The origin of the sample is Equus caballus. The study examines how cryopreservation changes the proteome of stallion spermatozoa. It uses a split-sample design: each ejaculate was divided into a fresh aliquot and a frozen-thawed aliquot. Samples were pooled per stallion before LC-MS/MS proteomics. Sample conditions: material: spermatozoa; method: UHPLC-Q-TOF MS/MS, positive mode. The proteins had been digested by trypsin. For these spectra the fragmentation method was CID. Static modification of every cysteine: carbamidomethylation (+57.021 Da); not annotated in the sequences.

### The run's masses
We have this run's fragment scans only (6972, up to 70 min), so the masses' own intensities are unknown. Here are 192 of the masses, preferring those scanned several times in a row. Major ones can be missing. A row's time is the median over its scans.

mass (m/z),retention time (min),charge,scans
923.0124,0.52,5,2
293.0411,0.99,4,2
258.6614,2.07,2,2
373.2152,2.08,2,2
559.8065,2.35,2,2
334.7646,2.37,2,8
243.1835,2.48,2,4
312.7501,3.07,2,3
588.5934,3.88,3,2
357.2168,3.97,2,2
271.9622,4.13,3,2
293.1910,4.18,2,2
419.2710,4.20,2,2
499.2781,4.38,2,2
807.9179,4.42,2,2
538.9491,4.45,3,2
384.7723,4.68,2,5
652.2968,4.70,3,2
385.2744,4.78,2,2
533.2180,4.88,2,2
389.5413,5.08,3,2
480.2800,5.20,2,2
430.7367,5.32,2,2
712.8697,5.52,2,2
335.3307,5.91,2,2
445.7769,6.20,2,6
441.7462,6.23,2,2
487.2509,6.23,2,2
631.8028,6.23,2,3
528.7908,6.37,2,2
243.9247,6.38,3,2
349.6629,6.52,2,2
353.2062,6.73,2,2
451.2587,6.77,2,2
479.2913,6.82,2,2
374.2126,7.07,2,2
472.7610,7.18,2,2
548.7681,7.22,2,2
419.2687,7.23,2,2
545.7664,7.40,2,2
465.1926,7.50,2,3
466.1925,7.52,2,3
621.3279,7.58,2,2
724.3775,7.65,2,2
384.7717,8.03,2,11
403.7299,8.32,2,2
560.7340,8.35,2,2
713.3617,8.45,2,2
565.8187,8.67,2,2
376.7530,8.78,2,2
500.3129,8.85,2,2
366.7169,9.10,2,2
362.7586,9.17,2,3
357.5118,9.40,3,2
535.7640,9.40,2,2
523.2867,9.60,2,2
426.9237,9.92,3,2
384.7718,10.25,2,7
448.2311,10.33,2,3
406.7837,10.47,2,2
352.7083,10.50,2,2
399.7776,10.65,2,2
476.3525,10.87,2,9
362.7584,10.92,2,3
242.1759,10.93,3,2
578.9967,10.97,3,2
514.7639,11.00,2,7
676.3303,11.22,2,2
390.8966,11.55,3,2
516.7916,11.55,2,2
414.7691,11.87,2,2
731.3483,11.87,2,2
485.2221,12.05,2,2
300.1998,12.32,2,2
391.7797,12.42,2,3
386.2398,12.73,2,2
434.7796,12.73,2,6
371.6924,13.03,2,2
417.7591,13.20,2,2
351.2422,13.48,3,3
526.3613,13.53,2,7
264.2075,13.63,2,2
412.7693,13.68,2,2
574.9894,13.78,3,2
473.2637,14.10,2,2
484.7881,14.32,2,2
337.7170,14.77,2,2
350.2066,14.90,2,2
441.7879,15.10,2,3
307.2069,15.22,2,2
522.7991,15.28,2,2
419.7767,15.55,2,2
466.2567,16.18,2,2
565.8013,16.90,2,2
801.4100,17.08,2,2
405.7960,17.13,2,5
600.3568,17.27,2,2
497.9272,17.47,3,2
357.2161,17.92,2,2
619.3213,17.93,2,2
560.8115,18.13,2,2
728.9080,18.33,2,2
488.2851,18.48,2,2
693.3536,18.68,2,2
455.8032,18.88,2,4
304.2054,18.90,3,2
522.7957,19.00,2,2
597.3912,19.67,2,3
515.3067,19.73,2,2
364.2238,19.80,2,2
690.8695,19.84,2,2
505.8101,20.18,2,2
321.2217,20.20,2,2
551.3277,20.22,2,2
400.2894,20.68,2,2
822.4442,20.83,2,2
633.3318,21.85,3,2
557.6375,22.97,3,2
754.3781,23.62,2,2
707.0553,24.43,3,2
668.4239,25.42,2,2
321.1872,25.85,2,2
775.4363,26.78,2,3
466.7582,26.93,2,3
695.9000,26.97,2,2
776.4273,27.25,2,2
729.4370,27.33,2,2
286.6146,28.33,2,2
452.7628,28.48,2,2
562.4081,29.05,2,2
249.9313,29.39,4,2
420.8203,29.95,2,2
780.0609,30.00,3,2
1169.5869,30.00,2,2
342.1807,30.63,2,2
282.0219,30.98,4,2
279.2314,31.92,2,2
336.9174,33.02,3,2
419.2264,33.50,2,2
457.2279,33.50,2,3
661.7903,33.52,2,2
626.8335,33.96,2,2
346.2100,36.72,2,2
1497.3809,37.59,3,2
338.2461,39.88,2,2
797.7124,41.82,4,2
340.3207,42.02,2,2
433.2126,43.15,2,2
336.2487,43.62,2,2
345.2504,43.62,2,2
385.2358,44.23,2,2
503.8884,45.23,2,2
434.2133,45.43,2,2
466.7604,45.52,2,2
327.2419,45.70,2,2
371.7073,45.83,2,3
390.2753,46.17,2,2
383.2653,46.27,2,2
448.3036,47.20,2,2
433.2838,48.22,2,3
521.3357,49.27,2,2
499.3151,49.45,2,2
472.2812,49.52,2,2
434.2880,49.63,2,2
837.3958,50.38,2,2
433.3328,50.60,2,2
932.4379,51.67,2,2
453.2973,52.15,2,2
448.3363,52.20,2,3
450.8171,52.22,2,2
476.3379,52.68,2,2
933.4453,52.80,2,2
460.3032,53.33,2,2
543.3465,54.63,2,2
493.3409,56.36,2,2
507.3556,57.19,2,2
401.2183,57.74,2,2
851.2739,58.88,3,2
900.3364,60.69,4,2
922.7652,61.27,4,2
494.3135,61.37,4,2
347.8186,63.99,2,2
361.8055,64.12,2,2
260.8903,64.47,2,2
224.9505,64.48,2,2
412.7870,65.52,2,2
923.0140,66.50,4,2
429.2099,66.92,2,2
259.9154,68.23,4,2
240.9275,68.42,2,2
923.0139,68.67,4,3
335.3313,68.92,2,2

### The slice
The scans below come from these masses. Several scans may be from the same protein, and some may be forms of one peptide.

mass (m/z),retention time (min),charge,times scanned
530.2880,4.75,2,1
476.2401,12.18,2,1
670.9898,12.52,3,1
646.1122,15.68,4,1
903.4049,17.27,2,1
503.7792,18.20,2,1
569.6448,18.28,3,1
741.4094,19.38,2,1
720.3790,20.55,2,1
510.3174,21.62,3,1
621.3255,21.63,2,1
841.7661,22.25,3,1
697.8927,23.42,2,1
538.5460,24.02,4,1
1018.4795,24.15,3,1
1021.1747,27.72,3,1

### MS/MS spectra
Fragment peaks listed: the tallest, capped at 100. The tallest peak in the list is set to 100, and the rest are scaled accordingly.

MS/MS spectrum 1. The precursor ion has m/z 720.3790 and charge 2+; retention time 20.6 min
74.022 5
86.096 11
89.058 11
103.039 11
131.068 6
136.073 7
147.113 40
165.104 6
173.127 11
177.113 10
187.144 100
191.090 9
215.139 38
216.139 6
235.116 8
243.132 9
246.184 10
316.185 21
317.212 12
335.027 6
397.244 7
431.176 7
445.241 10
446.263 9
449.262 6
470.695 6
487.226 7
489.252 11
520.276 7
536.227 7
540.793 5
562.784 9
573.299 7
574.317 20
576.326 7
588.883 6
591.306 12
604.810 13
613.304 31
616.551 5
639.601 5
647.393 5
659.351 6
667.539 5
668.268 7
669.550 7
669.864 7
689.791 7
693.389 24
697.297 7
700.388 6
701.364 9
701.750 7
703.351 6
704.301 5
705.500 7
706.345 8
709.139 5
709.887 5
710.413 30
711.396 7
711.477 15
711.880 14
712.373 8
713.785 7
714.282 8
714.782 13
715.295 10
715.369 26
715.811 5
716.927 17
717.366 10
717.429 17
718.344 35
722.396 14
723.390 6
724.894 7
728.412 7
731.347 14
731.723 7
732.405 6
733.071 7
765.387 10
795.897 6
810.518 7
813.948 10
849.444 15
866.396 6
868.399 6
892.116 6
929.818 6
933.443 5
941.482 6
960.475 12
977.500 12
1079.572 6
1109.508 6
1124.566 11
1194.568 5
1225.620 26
Peaks accounted for: 147.113 = y1 | 246.184 = y2 | 446.263 = y4 | 574.317 = y5 | 849.444 = y7 | 977.500 = y8 | 489.252 = y8^2+ | 1124.566 = y9 | 562.784 = y9^2+ | 1225.620 = y10 | 613.304 = y10^2+ | 669.864 = y11^2+ | 215.139 = b2 | 316.185 = b3 | 591.306 = b5 | 1194.568 = b10 | 960.475 = y8-NH3 | 604.810 = y10-NH3^2+ | 445.241 = b4-H2O | 573.299 = b5-H2O | 701.364 = b6-H2O | 187.144 = a2 | 711.880 = p-NH3^2+ | 86.096 = imm L/I
Sequence: TITFQQFQEAVK
Probability: 0.99
From: Tubulin polymerization promoting protein family member 2 (TPPP2, A0A9L0TT02)

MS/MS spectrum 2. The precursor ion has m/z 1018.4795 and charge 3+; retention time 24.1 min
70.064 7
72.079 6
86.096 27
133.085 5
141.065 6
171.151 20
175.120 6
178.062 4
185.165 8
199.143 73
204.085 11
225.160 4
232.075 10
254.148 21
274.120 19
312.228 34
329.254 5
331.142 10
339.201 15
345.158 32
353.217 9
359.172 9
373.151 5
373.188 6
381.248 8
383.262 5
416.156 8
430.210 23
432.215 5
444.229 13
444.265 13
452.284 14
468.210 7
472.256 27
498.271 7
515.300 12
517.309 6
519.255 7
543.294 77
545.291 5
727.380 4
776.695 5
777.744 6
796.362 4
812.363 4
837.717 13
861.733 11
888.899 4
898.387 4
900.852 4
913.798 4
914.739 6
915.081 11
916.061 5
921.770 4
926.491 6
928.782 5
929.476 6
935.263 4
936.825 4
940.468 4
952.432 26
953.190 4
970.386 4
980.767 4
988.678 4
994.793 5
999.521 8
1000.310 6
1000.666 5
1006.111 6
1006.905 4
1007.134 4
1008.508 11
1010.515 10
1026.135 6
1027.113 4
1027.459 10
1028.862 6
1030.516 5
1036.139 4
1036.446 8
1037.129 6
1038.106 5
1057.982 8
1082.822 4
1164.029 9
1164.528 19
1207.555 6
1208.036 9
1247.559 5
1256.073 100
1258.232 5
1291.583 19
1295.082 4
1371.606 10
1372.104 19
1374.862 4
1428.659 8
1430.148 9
Peaks accounted for: 519.255 = y5 | 796.362 = y7 | 1057.982 = y19^2+ | 1164.029 = y21^2+ | 1207.555 = y22^2+ | 1256.073 = y23^2+ | 1291.583 = y24^2+ | 1371.606 = y25^2+ | 914.739 = y25^3+ | 952.432 = y26^3+ | 199.143 = b2 | 312.228 = b3 | 472.256 = b4 | 543.294 = b5 | 727.380 = b7 | 1247.559 = y23-NH3^2+ | 171.151 = a2 | 444.265 = a4 | 515.300 = a5 | 232.075 = internal CA | 274.120 = internal IC | 345.158 = internal ICA | 373.151 = internal PGSM | 373.188 = internal VIC | 416.156 = internal CAPS | 444.229 = internal VICA | 468.210 = internal PSPDA | 70.064 = imm P | 72.079 = imm V | 86.096 = imm L/I | 915.081 = y25^3+ isotope | 1164.528 = y21^2+ isotope | 1372.104 = y25^2+ isotope
Sequence: VVICAPSPDAPMFVMGVNEKDYNPGSMK
Probability: 0.90
From: Glyceraldehyde-3-phosphate dehydrogenase (GAPDHS, A0A3Q2LU41)

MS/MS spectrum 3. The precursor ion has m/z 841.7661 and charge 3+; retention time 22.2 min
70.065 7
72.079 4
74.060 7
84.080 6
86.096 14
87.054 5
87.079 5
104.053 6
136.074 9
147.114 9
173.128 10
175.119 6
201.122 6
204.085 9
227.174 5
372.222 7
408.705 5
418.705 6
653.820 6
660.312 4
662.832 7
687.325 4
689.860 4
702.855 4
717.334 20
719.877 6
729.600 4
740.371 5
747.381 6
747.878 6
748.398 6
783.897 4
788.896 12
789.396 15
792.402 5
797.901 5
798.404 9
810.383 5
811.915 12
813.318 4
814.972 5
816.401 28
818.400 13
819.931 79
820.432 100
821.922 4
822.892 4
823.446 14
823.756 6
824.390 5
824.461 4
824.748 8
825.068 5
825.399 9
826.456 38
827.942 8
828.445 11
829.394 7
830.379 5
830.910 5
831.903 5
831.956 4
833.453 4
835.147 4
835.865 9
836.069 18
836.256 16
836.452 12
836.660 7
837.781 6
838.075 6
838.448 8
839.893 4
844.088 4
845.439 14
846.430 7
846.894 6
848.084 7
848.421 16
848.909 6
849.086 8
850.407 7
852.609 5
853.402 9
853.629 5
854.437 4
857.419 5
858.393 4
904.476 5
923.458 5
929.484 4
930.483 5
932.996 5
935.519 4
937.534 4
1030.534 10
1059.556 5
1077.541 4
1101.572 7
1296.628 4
Peaks accounted for: 147.114 = y1 | 74.060 = y1^2+ | 372.222 = y3 | 660.312 = y5 | 717.334 = y6 | 816.401 = y7 | 408.705 = y7^2+ | 929.484 = y8 | 1030.534 = y9 | 1101.572 = y10 | 747.381 = b14^2+ | 797.901 = b15^2+ | 854.437 = b16^2+ | 653.820 = b12-NH3^2+ | 702.855 = b13-H2O^2+ | 788.896 = b15-H2O^2+ | 789.396 = b15-NH3^2+ | 845.439 = b16-H2O^2+ | 70.065 = imm P | 72.079 = imm V | 84.080 = imm K-NH3 | 86.096 = imm L/I | 104.053 = imm M | 136.074 = imm Y | 747.878 = b14^2+ isotope | 798.404 = b15^2+ isotope | 930.483 = y8 isotope
Sequence: MGFAGQTRPIYTVATIVGCQPQK
Probability: 0.90
From: Actin like 9 (A0A3Q2HAZ2)

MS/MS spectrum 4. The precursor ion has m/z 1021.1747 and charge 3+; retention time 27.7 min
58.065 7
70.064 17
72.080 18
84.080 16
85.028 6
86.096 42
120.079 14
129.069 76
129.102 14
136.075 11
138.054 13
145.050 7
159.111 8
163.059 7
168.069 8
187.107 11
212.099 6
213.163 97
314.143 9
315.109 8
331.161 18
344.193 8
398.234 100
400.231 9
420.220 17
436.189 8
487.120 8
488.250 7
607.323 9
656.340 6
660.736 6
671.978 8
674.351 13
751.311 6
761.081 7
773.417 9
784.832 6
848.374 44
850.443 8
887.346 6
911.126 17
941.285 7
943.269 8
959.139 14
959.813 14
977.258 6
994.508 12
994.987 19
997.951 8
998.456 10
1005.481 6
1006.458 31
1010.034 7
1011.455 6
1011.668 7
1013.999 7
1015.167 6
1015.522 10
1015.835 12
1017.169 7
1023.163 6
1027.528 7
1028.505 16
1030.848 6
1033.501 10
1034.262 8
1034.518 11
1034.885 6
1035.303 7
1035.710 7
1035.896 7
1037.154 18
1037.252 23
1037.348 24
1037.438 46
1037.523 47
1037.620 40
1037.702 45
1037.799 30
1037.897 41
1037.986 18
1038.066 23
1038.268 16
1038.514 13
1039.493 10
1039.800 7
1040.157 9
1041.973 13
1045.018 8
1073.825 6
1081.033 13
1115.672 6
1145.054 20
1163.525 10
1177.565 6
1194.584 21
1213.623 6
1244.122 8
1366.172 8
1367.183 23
Peaks accounted for: 400.231 = y4 | 850.443 = y8 | 994.508 = y19^2+ | 1045.018 = y20^2+ | 1145.054 = y22^2+ | 1194.584 = y23^2+ | 1244.122 = y24^2+ | 1366.172 = y26^2+ | 959.139 = y28^3+ | 187.107 = b2 | 331.161 = b4 | 674.351 = b7 | 773.417 = b8 | 656.340 = b7-H2O | 159.111 = a2 | 1015.167 = p-H2O^3+ | 70.064 = imm P | 72.080 = imm V | 86.096 = imm L/I | 120.079 = imm F | 136.075 = imm Y
Sequence: SVGSPFVVEATGAYLSLEETSSHIEAGAPR
Probability: 0.90
From: Glyceraldehyde-3-phosphate dehydrogenase (GAPDHS, A0A3Q2LU41)

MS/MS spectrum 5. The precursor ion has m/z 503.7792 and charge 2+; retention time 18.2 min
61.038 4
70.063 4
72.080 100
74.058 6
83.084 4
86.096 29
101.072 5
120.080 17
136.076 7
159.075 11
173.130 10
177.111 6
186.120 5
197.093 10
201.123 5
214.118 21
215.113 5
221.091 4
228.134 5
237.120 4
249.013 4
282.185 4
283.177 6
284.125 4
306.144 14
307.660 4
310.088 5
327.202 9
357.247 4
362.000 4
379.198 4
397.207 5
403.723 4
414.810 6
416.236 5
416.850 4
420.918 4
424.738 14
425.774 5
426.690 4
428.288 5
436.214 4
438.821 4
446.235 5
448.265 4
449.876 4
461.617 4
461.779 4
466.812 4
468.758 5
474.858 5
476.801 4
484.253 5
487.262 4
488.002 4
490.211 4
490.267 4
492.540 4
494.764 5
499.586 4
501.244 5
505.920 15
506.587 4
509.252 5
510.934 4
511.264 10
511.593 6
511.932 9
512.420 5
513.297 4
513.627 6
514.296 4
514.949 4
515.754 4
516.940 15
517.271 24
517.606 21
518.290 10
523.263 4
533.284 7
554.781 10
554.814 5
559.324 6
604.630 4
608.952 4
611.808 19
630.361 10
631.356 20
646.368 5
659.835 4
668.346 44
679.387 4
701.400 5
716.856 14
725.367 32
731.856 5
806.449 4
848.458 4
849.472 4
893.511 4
Peaks accounted for: 357.247 = y3 | 428.288 = y4 | 559.324 = y5 | 630.361 = y6 | 701.400 = y7 | 848.458 = y8 | 424.738 = y8^2+ | 159.075 = b2 | 306.144 = b3 | 494.764 = p-H2O^2+ | 70.063 = imm P | 86.096 = imm L/I | 120.080 = imm F
Sequence: SAFAAMAPIK
Probability: 0.90
From: Peroxiredoxin-5 (A0A9L0TGT9)

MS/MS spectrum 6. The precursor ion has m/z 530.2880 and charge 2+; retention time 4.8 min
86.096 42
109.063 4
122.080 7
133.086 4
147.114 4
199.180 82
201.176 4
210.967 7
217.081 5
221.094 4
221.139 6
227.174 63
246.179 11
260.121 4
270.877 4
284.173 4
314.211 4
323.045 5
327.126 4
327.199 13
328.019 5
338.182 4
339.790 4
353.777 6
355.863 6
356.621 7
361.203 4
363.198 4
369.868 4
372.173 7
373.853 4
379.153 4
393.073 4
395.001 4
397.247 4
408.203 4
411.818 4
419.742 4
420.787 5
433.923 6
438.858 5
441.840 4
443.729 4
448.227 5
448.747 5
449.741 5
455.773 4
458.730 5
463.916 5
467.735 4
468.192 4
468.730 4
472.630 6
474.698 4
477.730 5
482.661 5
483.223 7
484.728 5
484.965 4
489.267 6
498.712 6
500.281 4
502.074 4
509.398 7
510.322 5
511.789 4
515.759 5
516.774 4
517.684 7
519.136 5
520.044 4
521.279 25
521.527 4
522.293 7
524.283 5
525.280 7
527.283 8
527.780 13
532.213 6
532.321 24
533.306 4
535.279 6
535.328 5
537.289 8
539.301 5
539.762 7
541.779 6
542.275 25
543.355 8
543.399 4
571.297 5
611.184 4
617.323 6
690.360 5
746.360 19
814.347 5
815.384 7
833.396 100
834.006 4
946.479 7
Peaks accounted for: 147.114 = y1 | 246.179 = y2 | 361.203 = y3 | 489.267 = y4 | 617.323 = y5 | 746.360 = y6 | 833.396 = y7 | 946.479 = y8 | 227.174 = b2 | 314.211 = b3 | 571.297 = b5 | 815.384 = y7-H2O | 408.203 = y7-H2O^2+ | 199.180 = a2 | 521.279 = p-H2O^2+ | 217.081 = internal SE | 86.096 = imm L/I
Sequence: LLSEQQDVK
Probability: 0.99
From: LRRC37A/B like protein 1 C-terminal domain-containing protein (LOC100063851, A0A9L0T5T2)

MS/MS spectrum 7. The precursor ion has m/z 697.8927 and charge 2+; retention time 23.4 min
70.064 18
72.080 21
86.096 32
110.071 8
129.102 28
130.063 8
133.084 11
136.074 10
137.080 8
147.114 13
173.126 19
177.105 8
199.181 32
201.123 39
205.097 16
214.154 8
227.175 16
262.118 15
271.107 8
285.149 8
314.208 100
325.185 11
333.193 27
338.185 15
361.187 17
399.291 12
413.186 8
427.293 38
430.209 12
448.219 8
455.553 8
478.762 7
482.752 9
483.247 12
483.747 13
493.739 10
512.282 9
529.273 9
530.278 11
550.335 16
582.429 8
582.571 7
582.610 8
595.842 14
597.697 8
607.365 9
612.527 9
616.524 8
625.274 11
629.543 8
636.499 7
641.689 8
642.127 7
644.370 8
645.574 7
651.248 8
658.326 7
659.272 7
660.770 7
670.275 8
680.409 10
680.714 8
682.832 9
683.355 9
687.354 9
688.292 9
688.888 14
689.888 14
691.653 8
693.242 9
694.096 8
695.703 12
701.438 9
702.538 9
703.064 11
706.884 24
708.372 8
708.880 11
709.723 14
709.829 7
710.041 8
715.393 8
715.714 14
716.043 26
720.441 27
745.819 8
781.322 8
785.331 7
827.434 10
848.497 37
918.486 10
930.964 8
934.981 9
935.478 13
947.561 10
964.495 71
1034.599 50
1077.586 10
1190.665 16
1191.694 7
Peaks accounted for: 338.185 = y2 | 550.335 = y4 | 720.441 = y6 | 848.497 = y7 | 947.561 = y8 | 1034.599 = y9 | 595.842 = y11^2+ | 205.097 = b2 | 262.118 = b3 | 361.187 = b4 | 448.219 = b5 | 430.209 = b5-H2O | 529.273 = b6-H2O | 658.326 = b7-NH3 | 827.434 = b9-H2O | 177.105 = a2 | 333.193 = a4 | 688.888 = p-H2O^2+ | 72.080 = imm V | 86.096 = imm L/I | 136.074 = imm Y
Sequence: GFGVSVQGIIVYR
Probability: 0.99
From: ADP/ATP translocase (SLC25A31, F7DPW3)

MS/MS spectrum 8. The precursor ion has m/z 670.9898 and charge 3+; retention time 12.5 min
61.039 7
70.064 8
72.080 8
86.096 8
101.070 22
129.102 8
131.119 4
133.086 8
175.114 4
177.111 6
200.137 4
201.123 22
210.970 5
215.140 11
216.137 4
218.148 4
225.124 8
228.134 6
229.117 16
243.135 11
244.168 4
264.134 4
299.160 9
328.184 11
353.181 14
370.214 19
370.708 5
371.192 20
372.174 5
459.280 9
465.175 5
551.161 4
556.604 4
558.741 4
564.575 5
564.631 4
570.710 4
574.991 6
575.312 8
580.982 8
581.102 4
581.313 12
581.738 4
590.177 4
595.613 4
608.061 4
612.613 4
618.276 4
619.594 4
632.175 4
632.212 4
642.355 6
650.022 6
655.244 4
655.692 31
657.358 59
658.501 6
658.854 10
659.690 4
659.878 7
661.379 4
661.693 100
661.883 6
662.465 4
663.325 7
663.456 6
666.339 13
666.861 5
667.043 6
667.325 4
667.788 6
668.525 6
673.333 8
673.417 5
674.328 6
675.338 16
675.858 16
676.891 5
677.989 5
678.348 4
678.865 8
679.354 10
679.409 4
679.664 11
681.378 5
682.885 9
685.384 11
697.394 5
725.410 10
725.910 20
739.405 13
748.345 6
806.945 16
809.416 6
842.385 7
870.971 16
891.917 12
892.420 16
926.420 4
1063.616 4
Peaks accounted for: 244.168 = y2 | 748.345 = y13^2+ | 842.385 = y15^2+ | 891.917 = y16^2+ | 229.117 = b2 | 328.184 = b3 | 129.102 = y1-H2O | 685.384 = y6-NH3 | 201.123 = a2 | 70.064 = imm P | 72.080 = imm V | 86.096 = imm L/I | 892.420 = y16^2+ isotope
Sequence: DIVSTDAEFDESSKKDPK
Probability: 0.60
From: Cylicin 1 (CYLC1, A0A9L0TK52), if the peptide is right

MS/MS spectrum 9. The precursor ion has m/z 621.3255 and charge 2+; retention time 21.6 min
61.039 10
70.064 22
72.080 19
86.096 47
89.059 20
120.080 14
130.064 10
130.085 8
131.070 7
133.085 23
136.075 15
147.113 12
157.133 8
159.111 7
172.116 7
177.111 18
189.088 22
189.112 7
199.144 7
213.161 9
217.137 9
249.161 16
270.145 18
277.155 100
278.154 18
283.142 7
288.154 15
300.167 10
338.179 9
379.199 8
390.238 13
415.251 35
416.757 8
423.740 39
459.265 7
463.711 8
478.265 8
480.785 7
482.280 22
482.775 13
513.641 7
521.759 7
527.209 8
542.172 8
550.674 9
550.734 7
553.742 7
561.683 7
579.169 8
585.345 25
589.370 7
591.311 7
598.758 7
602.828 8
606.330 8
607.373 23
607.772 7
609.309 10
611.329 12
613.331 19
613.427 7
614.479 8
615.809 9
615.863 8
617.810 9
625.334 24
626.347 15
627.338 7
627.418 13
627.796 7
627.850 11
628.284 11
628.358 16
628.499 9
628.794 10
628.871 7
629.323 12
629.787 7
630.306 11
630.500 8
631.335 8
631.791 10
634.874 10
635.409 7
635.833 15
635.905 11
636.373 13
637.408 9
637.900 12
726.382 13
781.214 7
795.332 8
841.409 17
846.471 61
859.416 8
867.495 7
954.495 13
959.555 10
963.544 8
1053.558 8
Peaks accounted for: 147.113 = y1 | 278.154 = y2 | 379.199 = y3 | 478.265 = y4 | 726.382 = y6 | 841.409 = y7 | 954.495 = y8 | 1053.558 = y9 | 189.088 = b2 | 288.154 = b3 | 130.085 = y1-NH3 | 270.145 = b3-H2O | 72.080 = imm V | 86.096 = imm L/I | 120.080 = imm F
Sequence: TSVIDFTVTMK
Probability: 0.99
From: Dynein axonemal heavy chain 8 (DNAH8, F6XL90)

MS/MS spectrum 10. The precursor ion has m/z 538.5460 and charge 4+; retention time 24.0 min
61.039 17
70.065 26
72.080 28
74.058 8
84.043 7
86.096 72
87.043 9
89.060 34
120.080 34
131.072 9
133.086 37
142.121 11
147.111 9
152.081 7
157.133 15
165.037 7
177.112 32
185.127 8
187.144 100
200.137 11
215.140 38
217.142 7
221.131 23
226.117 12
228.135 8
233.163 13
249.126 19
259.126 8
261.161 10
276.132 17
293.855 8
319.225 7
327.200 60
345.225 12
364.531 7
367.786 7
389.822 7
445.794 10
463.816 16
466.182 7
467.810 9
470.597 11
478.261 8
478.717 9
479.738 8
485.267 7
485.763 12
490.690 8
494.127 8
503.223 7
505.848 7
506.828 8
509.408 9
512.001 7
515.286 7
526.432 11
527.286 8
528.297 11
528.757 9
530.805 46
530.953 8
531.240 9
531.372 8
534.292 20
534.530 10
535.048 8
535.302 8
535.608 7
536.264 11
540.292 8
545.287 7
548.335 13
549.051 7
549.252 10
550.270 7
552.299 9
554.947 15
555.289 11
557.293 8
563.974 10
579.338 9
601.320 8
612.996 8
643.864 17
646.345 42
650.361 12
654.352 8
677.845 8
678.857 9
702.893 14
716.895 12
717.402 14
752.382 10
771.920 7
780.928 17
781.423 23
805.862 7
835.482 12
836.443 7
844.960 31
Peaks accounted for: 579.338 = y10^2+ | 716.895 = y12^2+ | 478.261 = y12^3+ | 780.928 = y13^2+ | 844.960 = y14^2+ | 646.345 = y16^3+ | 215.140 = b2 | 771.920 = y13-H2O^2+ | 836.443 = y14-NH3^2+ | 187.144 = a2 | 534.292 = p-NH3^4+ | 72.080 = imm V | 86.096 = imm L/I | 120.080 = imm F | 717.402 = y12^2+ isotope
Sequence: TITFQQFQEAVKELGQKR
Probability: 0.90
From: Tubulin polymerization promoting protein family member 2 (TPPP2, A0A9L0TT02)

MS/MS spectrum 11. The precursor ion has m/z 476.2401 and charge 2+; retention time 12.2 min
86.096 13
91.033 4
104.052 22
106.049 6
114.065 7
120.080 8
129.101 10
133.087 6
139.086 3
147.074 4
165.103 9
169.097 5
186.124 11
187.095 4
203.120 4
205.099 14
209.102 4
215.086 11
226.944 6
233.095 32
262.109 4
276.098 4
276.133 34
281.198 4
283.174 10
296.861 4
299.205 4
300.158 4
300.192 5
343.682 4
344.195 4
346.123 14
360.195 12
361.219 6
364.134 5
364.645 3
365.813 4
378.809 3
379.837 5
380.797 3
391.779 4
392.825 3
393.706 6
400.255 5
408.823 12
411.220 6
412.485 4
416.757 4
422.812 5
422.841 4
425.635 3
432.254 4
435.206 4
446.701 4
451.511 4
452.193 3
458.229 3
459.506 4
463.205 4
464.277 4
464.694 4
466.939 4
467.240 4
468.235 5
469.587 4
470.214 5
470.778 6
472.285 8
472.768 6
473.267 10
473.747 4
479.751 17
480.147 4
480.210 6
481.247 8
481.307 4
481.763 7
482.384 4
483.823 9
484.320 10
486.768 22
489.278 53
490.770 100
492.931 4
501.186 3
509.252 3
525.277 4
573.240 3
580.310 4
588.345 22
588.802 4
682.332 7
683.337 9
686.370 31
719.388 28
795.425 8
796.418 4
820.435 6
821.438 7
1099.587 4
Peaks accounted for: 361.219 = y3 | 432.254 = y4 | 489.278 = y5 | 588.345 = y6 | 719.388 = y7 | 360.195 = y7^2+ | 820.435 = y8 | 233.095 = b2 | 364.134 = b3 | 463.205 = b4 | 344.195 = y3-NH3 | 215.086 = b2-H2O | 346.123 = b3-H2O | 205.099 = a2 | 435.206 = a4 | 467.240 = p-H2O^2+ | 104.052 = imm M
Sequence: MTMVGAVSR
Probability: 0.99
From: Tubulin polymerization promoting protein family member 2 (TPPP2, A0A9L0TT02)

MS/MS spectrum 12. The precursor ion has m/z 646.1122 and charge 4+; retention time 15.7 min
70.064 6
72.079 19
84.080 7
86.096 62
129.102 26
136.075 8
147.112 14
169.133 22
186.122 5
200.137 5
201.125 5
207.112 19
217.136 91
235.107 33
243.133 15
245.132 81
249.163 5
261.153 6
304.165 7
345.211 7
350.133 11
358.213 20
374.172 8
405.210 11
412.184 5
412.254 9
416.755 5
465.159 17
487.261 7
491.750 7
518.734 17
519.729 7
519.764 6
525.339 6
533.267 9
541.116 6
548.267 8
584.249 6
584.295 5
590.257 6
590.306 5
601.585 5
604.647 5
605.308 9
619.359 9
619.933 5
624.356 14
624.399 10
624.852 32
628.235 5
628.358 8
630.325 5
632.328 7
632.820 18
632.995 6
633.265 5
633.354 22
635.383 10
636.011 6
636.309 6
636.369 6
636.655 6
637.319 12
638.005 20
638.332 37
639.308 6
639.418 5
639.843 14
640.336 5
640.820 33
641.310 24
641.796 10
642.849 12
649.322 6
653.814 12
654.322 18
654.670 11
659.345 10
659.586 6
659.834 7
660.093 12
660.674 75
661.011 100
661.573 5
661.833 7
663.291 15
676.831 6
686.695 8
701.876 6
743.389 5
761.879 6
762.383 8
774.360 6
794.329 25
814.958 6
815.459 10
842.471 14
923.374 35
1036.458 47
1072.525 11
Peaks accounted for: 147.112 = y1 | 412.254 = y4 | 525.339 = y5 | 624.399 = y6 | 814.958 = y15^2+ | 243.133 = b2 | 590.306 = b10^2+ | 129.102 = y1-H2O | 200.137 = y2-H2O | 201.125 = y2-NH3 | 630.325 = b11-NH3^2+ | 70.064 = imm P | 72.079 = imm V | 84.080 = imm K-NH3 | 86.096 = imm L/I | 815.459 = y15^2+ isotope
Sequence: IEAEREPKPEPKPVEEVVLPPAK
Probability: 0.90
From: Glyceraldehyde-3-phosphate dehydrogenase (GAPDHS, A0A3Q2LU41)

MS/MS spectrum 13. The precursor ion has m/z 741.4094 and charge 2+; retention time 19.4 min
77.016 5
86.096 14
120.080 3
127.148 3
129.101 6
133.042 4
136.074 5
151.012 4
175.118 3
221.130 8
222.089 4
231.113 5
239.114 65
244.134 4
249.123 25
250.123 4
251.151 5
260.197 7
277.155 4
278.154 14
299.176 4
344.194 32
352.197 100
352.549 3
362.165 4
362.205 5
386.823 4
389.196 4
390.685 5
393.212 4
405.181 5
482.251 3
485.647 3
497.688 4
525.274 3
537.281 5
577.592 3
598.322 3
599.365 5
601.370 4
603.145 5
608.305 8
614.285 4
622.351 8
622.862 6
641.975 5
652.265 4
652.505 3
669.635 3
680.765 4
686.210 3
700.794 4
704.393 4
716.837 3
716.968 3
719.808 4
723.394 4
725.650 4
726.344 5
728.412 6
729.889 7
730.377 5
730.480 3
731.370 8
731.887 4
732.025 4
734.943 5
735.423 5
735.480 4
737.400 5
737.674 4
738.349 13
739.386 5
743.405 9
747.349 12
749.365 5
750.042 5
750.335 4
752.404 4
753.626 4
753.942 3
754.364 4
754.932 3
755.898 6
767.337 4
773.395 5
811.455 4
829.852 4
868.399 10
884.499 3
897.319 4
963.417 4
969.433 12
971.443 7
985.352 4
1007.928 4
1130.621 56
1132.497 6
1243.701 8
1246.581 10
Peaks accounted for: 260.197 = y2 | 601.370 = y6 | 1130.621 = y11 | 1243.701 = y12 | 622.351 = y12^2+ | 239.114 = b2 | 352.197 = b3 | 752.404 = b7 | 129.101 = y1-H2O | 86.096 = imm L/I | 120.080 = imm F
Sequence: THLPGFVEQAAALK
Probability: 0.90
From: Peroxiredoxin-5 (A0A9L0TGT9)

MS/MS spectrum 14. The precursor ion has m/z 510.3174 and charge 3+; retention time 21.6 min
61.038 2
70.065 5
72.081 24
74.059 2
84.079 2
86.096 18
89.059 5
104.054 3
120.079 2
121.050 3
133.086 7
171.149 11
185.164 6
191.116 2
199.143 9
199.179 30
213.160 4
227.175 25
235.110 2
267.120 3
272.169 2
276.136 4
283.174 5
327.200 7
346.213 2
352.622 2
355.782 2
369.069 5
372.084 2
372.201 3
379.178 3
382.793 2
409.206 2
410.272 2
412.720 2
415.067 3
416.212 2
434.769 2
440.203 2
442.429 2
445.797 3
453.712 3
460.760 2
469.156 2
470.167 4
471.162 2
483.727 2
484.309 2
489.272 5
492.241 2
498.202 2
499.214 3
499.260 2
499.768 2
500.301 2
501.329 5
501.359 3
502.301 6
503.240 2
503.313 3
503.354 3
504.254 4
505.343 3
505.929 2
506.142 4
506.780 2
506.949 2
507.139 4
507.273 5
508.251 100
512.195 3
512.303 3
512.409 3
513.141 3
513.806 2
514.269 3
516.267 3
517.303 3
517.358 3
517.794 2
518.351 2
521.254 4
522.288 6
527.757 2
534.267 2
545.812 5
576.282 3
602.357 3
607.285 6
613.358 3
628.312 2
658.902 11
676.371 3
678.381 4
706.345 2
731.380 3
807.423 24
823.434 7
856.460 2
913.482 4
Peaks accounted for: 74.059 = y1^2+ | 489.272 = y9^2+ | 545.812 = y10^2+ | 602.357 = y11^2+ | 658.902 = y12^2+ | 213.160 = b2 | 185.164 = a2 | 72.081 = imm V | 84.079 = imm K-NH3 | 86.096 = imm L/I
Sequence: LVLLLSSSVNSLRK
Probability: 0.85
From: Dynein axonemal heavy chain 8 (DNAH8, F6XL90)

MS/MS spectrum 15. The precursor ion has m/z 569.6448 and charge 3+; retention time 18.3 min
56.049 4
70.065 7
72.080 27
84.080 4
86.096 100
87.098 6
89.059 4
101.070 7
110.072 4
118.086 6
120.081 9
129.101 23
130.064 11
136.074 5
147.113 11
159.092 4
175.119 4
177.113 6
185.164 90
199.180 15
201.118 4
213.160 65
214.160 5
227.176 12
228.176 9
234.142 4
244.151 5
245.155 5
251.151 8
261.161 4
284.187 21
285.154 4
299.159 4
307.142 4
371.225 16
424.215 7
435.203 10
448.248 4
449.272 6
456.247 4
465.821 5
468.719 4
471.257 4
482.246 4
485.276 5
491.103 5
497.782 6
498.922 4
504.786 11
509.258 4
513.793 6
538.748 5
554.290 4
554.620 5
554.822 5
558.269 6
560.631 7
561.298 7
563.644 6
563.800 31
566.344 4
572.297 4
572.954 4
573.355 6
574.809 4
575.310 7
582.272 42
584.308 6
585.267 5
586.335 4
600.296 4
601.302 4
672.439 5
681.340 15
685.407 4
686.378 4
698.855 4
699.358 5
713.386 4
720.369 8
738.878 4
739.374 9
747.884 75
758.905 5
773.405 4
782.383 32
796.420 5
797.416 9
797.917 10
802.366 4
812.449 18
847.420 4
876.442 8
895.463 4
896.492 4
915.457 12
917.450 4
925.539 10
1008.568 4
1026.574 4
Peaks accounted for: 147.113 = y1 | 307.142 = y2 | 435.203 = y3 | 582.272 = y4 | 681.340 = y5 | 782.383 = y6 | 895.463 = y7 | 448.248 = y7^2+ | 747.884 = y12^2+ | 498.922 = y12^3+ | 797.416 = y13^2+ | 213.160 = b2 | 812.449 = b7 | 925.539 = b8 | 1026.574 = b9 | 513.793 = b9^2+ | 129.101 = y1-H2O | 738.878 = y12-H2O^2+ | 739.374 = y12-NH3^2+ | 1008.568 = b9-H2O | 504.786 = b9-H2O^2+ | 554.822 = b10-NH3^2+ | 185.164 = a2 | 563.644 = p-H2O^3+ | 471.257 = internal VDKQ | 72.080 = imm V | 84.080 = imm K-NH3 | 86.096 = imm L/I | 101.070 = imm Q | 120.081 = imm F | 87.098 = imm L/I isotope | 797.917 = y13^2+ isotope
Sequence: LVVDKQEITVFQCK
Probability: 0.99
From: Glyceraldehyde-3-phosphate dehydrogenase (GAPDHS, A0A3Q2LU41)

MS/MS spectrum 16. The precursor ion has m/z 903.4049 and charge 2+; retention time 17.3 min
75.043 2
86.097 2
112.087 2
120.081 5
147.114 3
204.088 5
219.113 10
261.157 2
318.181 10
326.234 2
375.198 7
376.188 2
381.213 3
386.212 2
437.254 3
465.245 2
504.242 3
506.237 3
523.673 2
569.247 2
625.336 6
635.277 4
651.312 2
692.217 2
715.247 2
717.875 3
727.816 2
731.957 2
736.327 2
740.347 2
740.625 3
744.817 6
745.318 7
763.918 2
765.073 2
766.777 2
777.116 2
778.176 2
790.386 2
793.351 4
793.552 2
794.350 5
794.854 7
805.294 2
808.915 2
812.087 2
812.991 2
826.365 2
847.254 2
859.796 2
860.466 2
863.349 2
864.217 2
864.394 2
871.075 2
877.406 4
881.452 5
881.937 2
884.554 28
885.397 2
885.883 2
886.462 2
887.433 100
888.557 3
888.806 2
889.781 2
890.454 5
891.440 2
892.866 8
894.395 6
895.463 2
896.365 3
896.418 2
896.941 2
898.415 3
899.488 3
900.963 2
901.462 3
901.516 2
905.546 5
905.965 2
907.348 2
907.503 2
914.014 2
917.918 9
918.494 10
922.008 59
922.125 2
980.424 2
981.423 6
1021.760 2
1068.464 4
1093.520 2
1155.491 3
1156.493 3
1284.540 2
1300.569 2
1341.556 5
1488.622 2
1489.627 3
Peaks accounted for: 147.114 = y1 | 261.157 = y2 | 375.198 = y3 | 506.237 = y4 | 635.277 = y5 | 736.327 = y6 | 793.351 = y7 | 894.395 = y8 | 981.423 = y9 | 1068.464 = y10 | 1155.491 = y11 | 1284.540 = y12 | 1341.556 = y13 | 1488.622 = y14 | 744.817 = y14^2+ | 794.350 = y15^2+ | 219.113 = b2 | 318.181 = b3 | 465.245 = b4 | 651.312 = b6 | 1300.569 = b13 | 569.247 = y11-H2O^2+ | 437.254 = a4 | 120.081 = imm F | 745.318 = y14^2+ isotope | 794.854 = y15^2+ isotope | 1156.493 = y11 isotope | 1489.627 = y14 isotope
Sequence: FAVFGESSSTGTEMNNK
Probability: 0.99
From: Tubulin polymerization promoting protein family member 2 (TPPP2, A0A9L0TT02)

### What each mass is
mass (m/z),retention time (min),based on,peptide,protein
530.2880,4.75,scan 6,LLSEQQDVK,LRRC37A/B like protein 1 C-terminal domain-containing protein (A0A9L0T5T2)
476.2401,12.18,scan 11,MTMVGAVSR,TPPP2
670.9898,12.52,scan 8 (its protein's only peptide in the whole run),DIVSTDAEFDESSKKDPK (uncertain),"CYLC1, if the peptide is right (rests on one peptide)"
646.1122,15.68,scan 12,IEAEREPKPEPKPVEEVVLPPAK,GAPDHS
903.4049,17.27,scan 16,FAVFGESSSTGTEMNNK,TPPP2
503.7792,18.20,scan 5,SAFAAMAPIK,Peroxiredoxin-5 (A0A9L0TGT9)
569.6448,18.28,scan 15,LVVDKQEITVFQCK,GAPDHS
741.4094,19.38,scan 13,THLPGFVEQAAALK,Peroxiredoxin-5 (A0A9L0TGT9)
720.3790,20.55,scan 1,TITFQQFQEAVK,TPPP2
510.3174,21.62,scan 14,LVLLLSSSVNSLRK,DNAH8
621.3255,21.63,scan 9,TSVIDFTVTMK,DNAH8
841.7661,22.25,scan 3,MGFAGQTRPIYTVATIVGCQPQK,Actin like 9 (A0A3Q2HAZ2)
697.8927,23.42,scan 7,GFGVSVQGIIVYR,SLC25A31
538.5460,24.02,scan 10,TITFQQFQEAVKELGQKR,TPPP2
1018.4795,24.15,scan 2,VVICAPSPDAPMFVMGVNEKDYNPGSMK,GAPDHS
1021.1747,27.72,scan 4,SVGSPFVVEATGAYLSLEETSSHIEAGAPR,GAPDHS

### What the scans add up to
- Scans 1, 10, 11 and 16: 4 peptides of Tubulin polymerization promoting protein family member 2 (TPPP2, A0A9L0TT02). These scans cover residues 12-28, 64-81 and 111-119 of its 171 residues.
- Scans 2, 4, 12 and 15: 4 peptides of Glyceraldehyde-3-phosphate dehydrogenase (GAPDHS, A0A3Q2LU41). These scans cover residues 34-56, 126-139 and 148-205 of its 396 residues.
- Scans 5 and 13: 2 peptides of Peroxiredoxin-5 (A0A9L0TGT9). These scans cover residues 50-59 and 133-146 of its 244 residues.
- Scans 9 and 14: 2 peptides of Dynein axonemal heavy chain 8 (DNAH8, F6XL90). These scans cover residues 1217-1230 and 3808-3818 of its 4722 residues.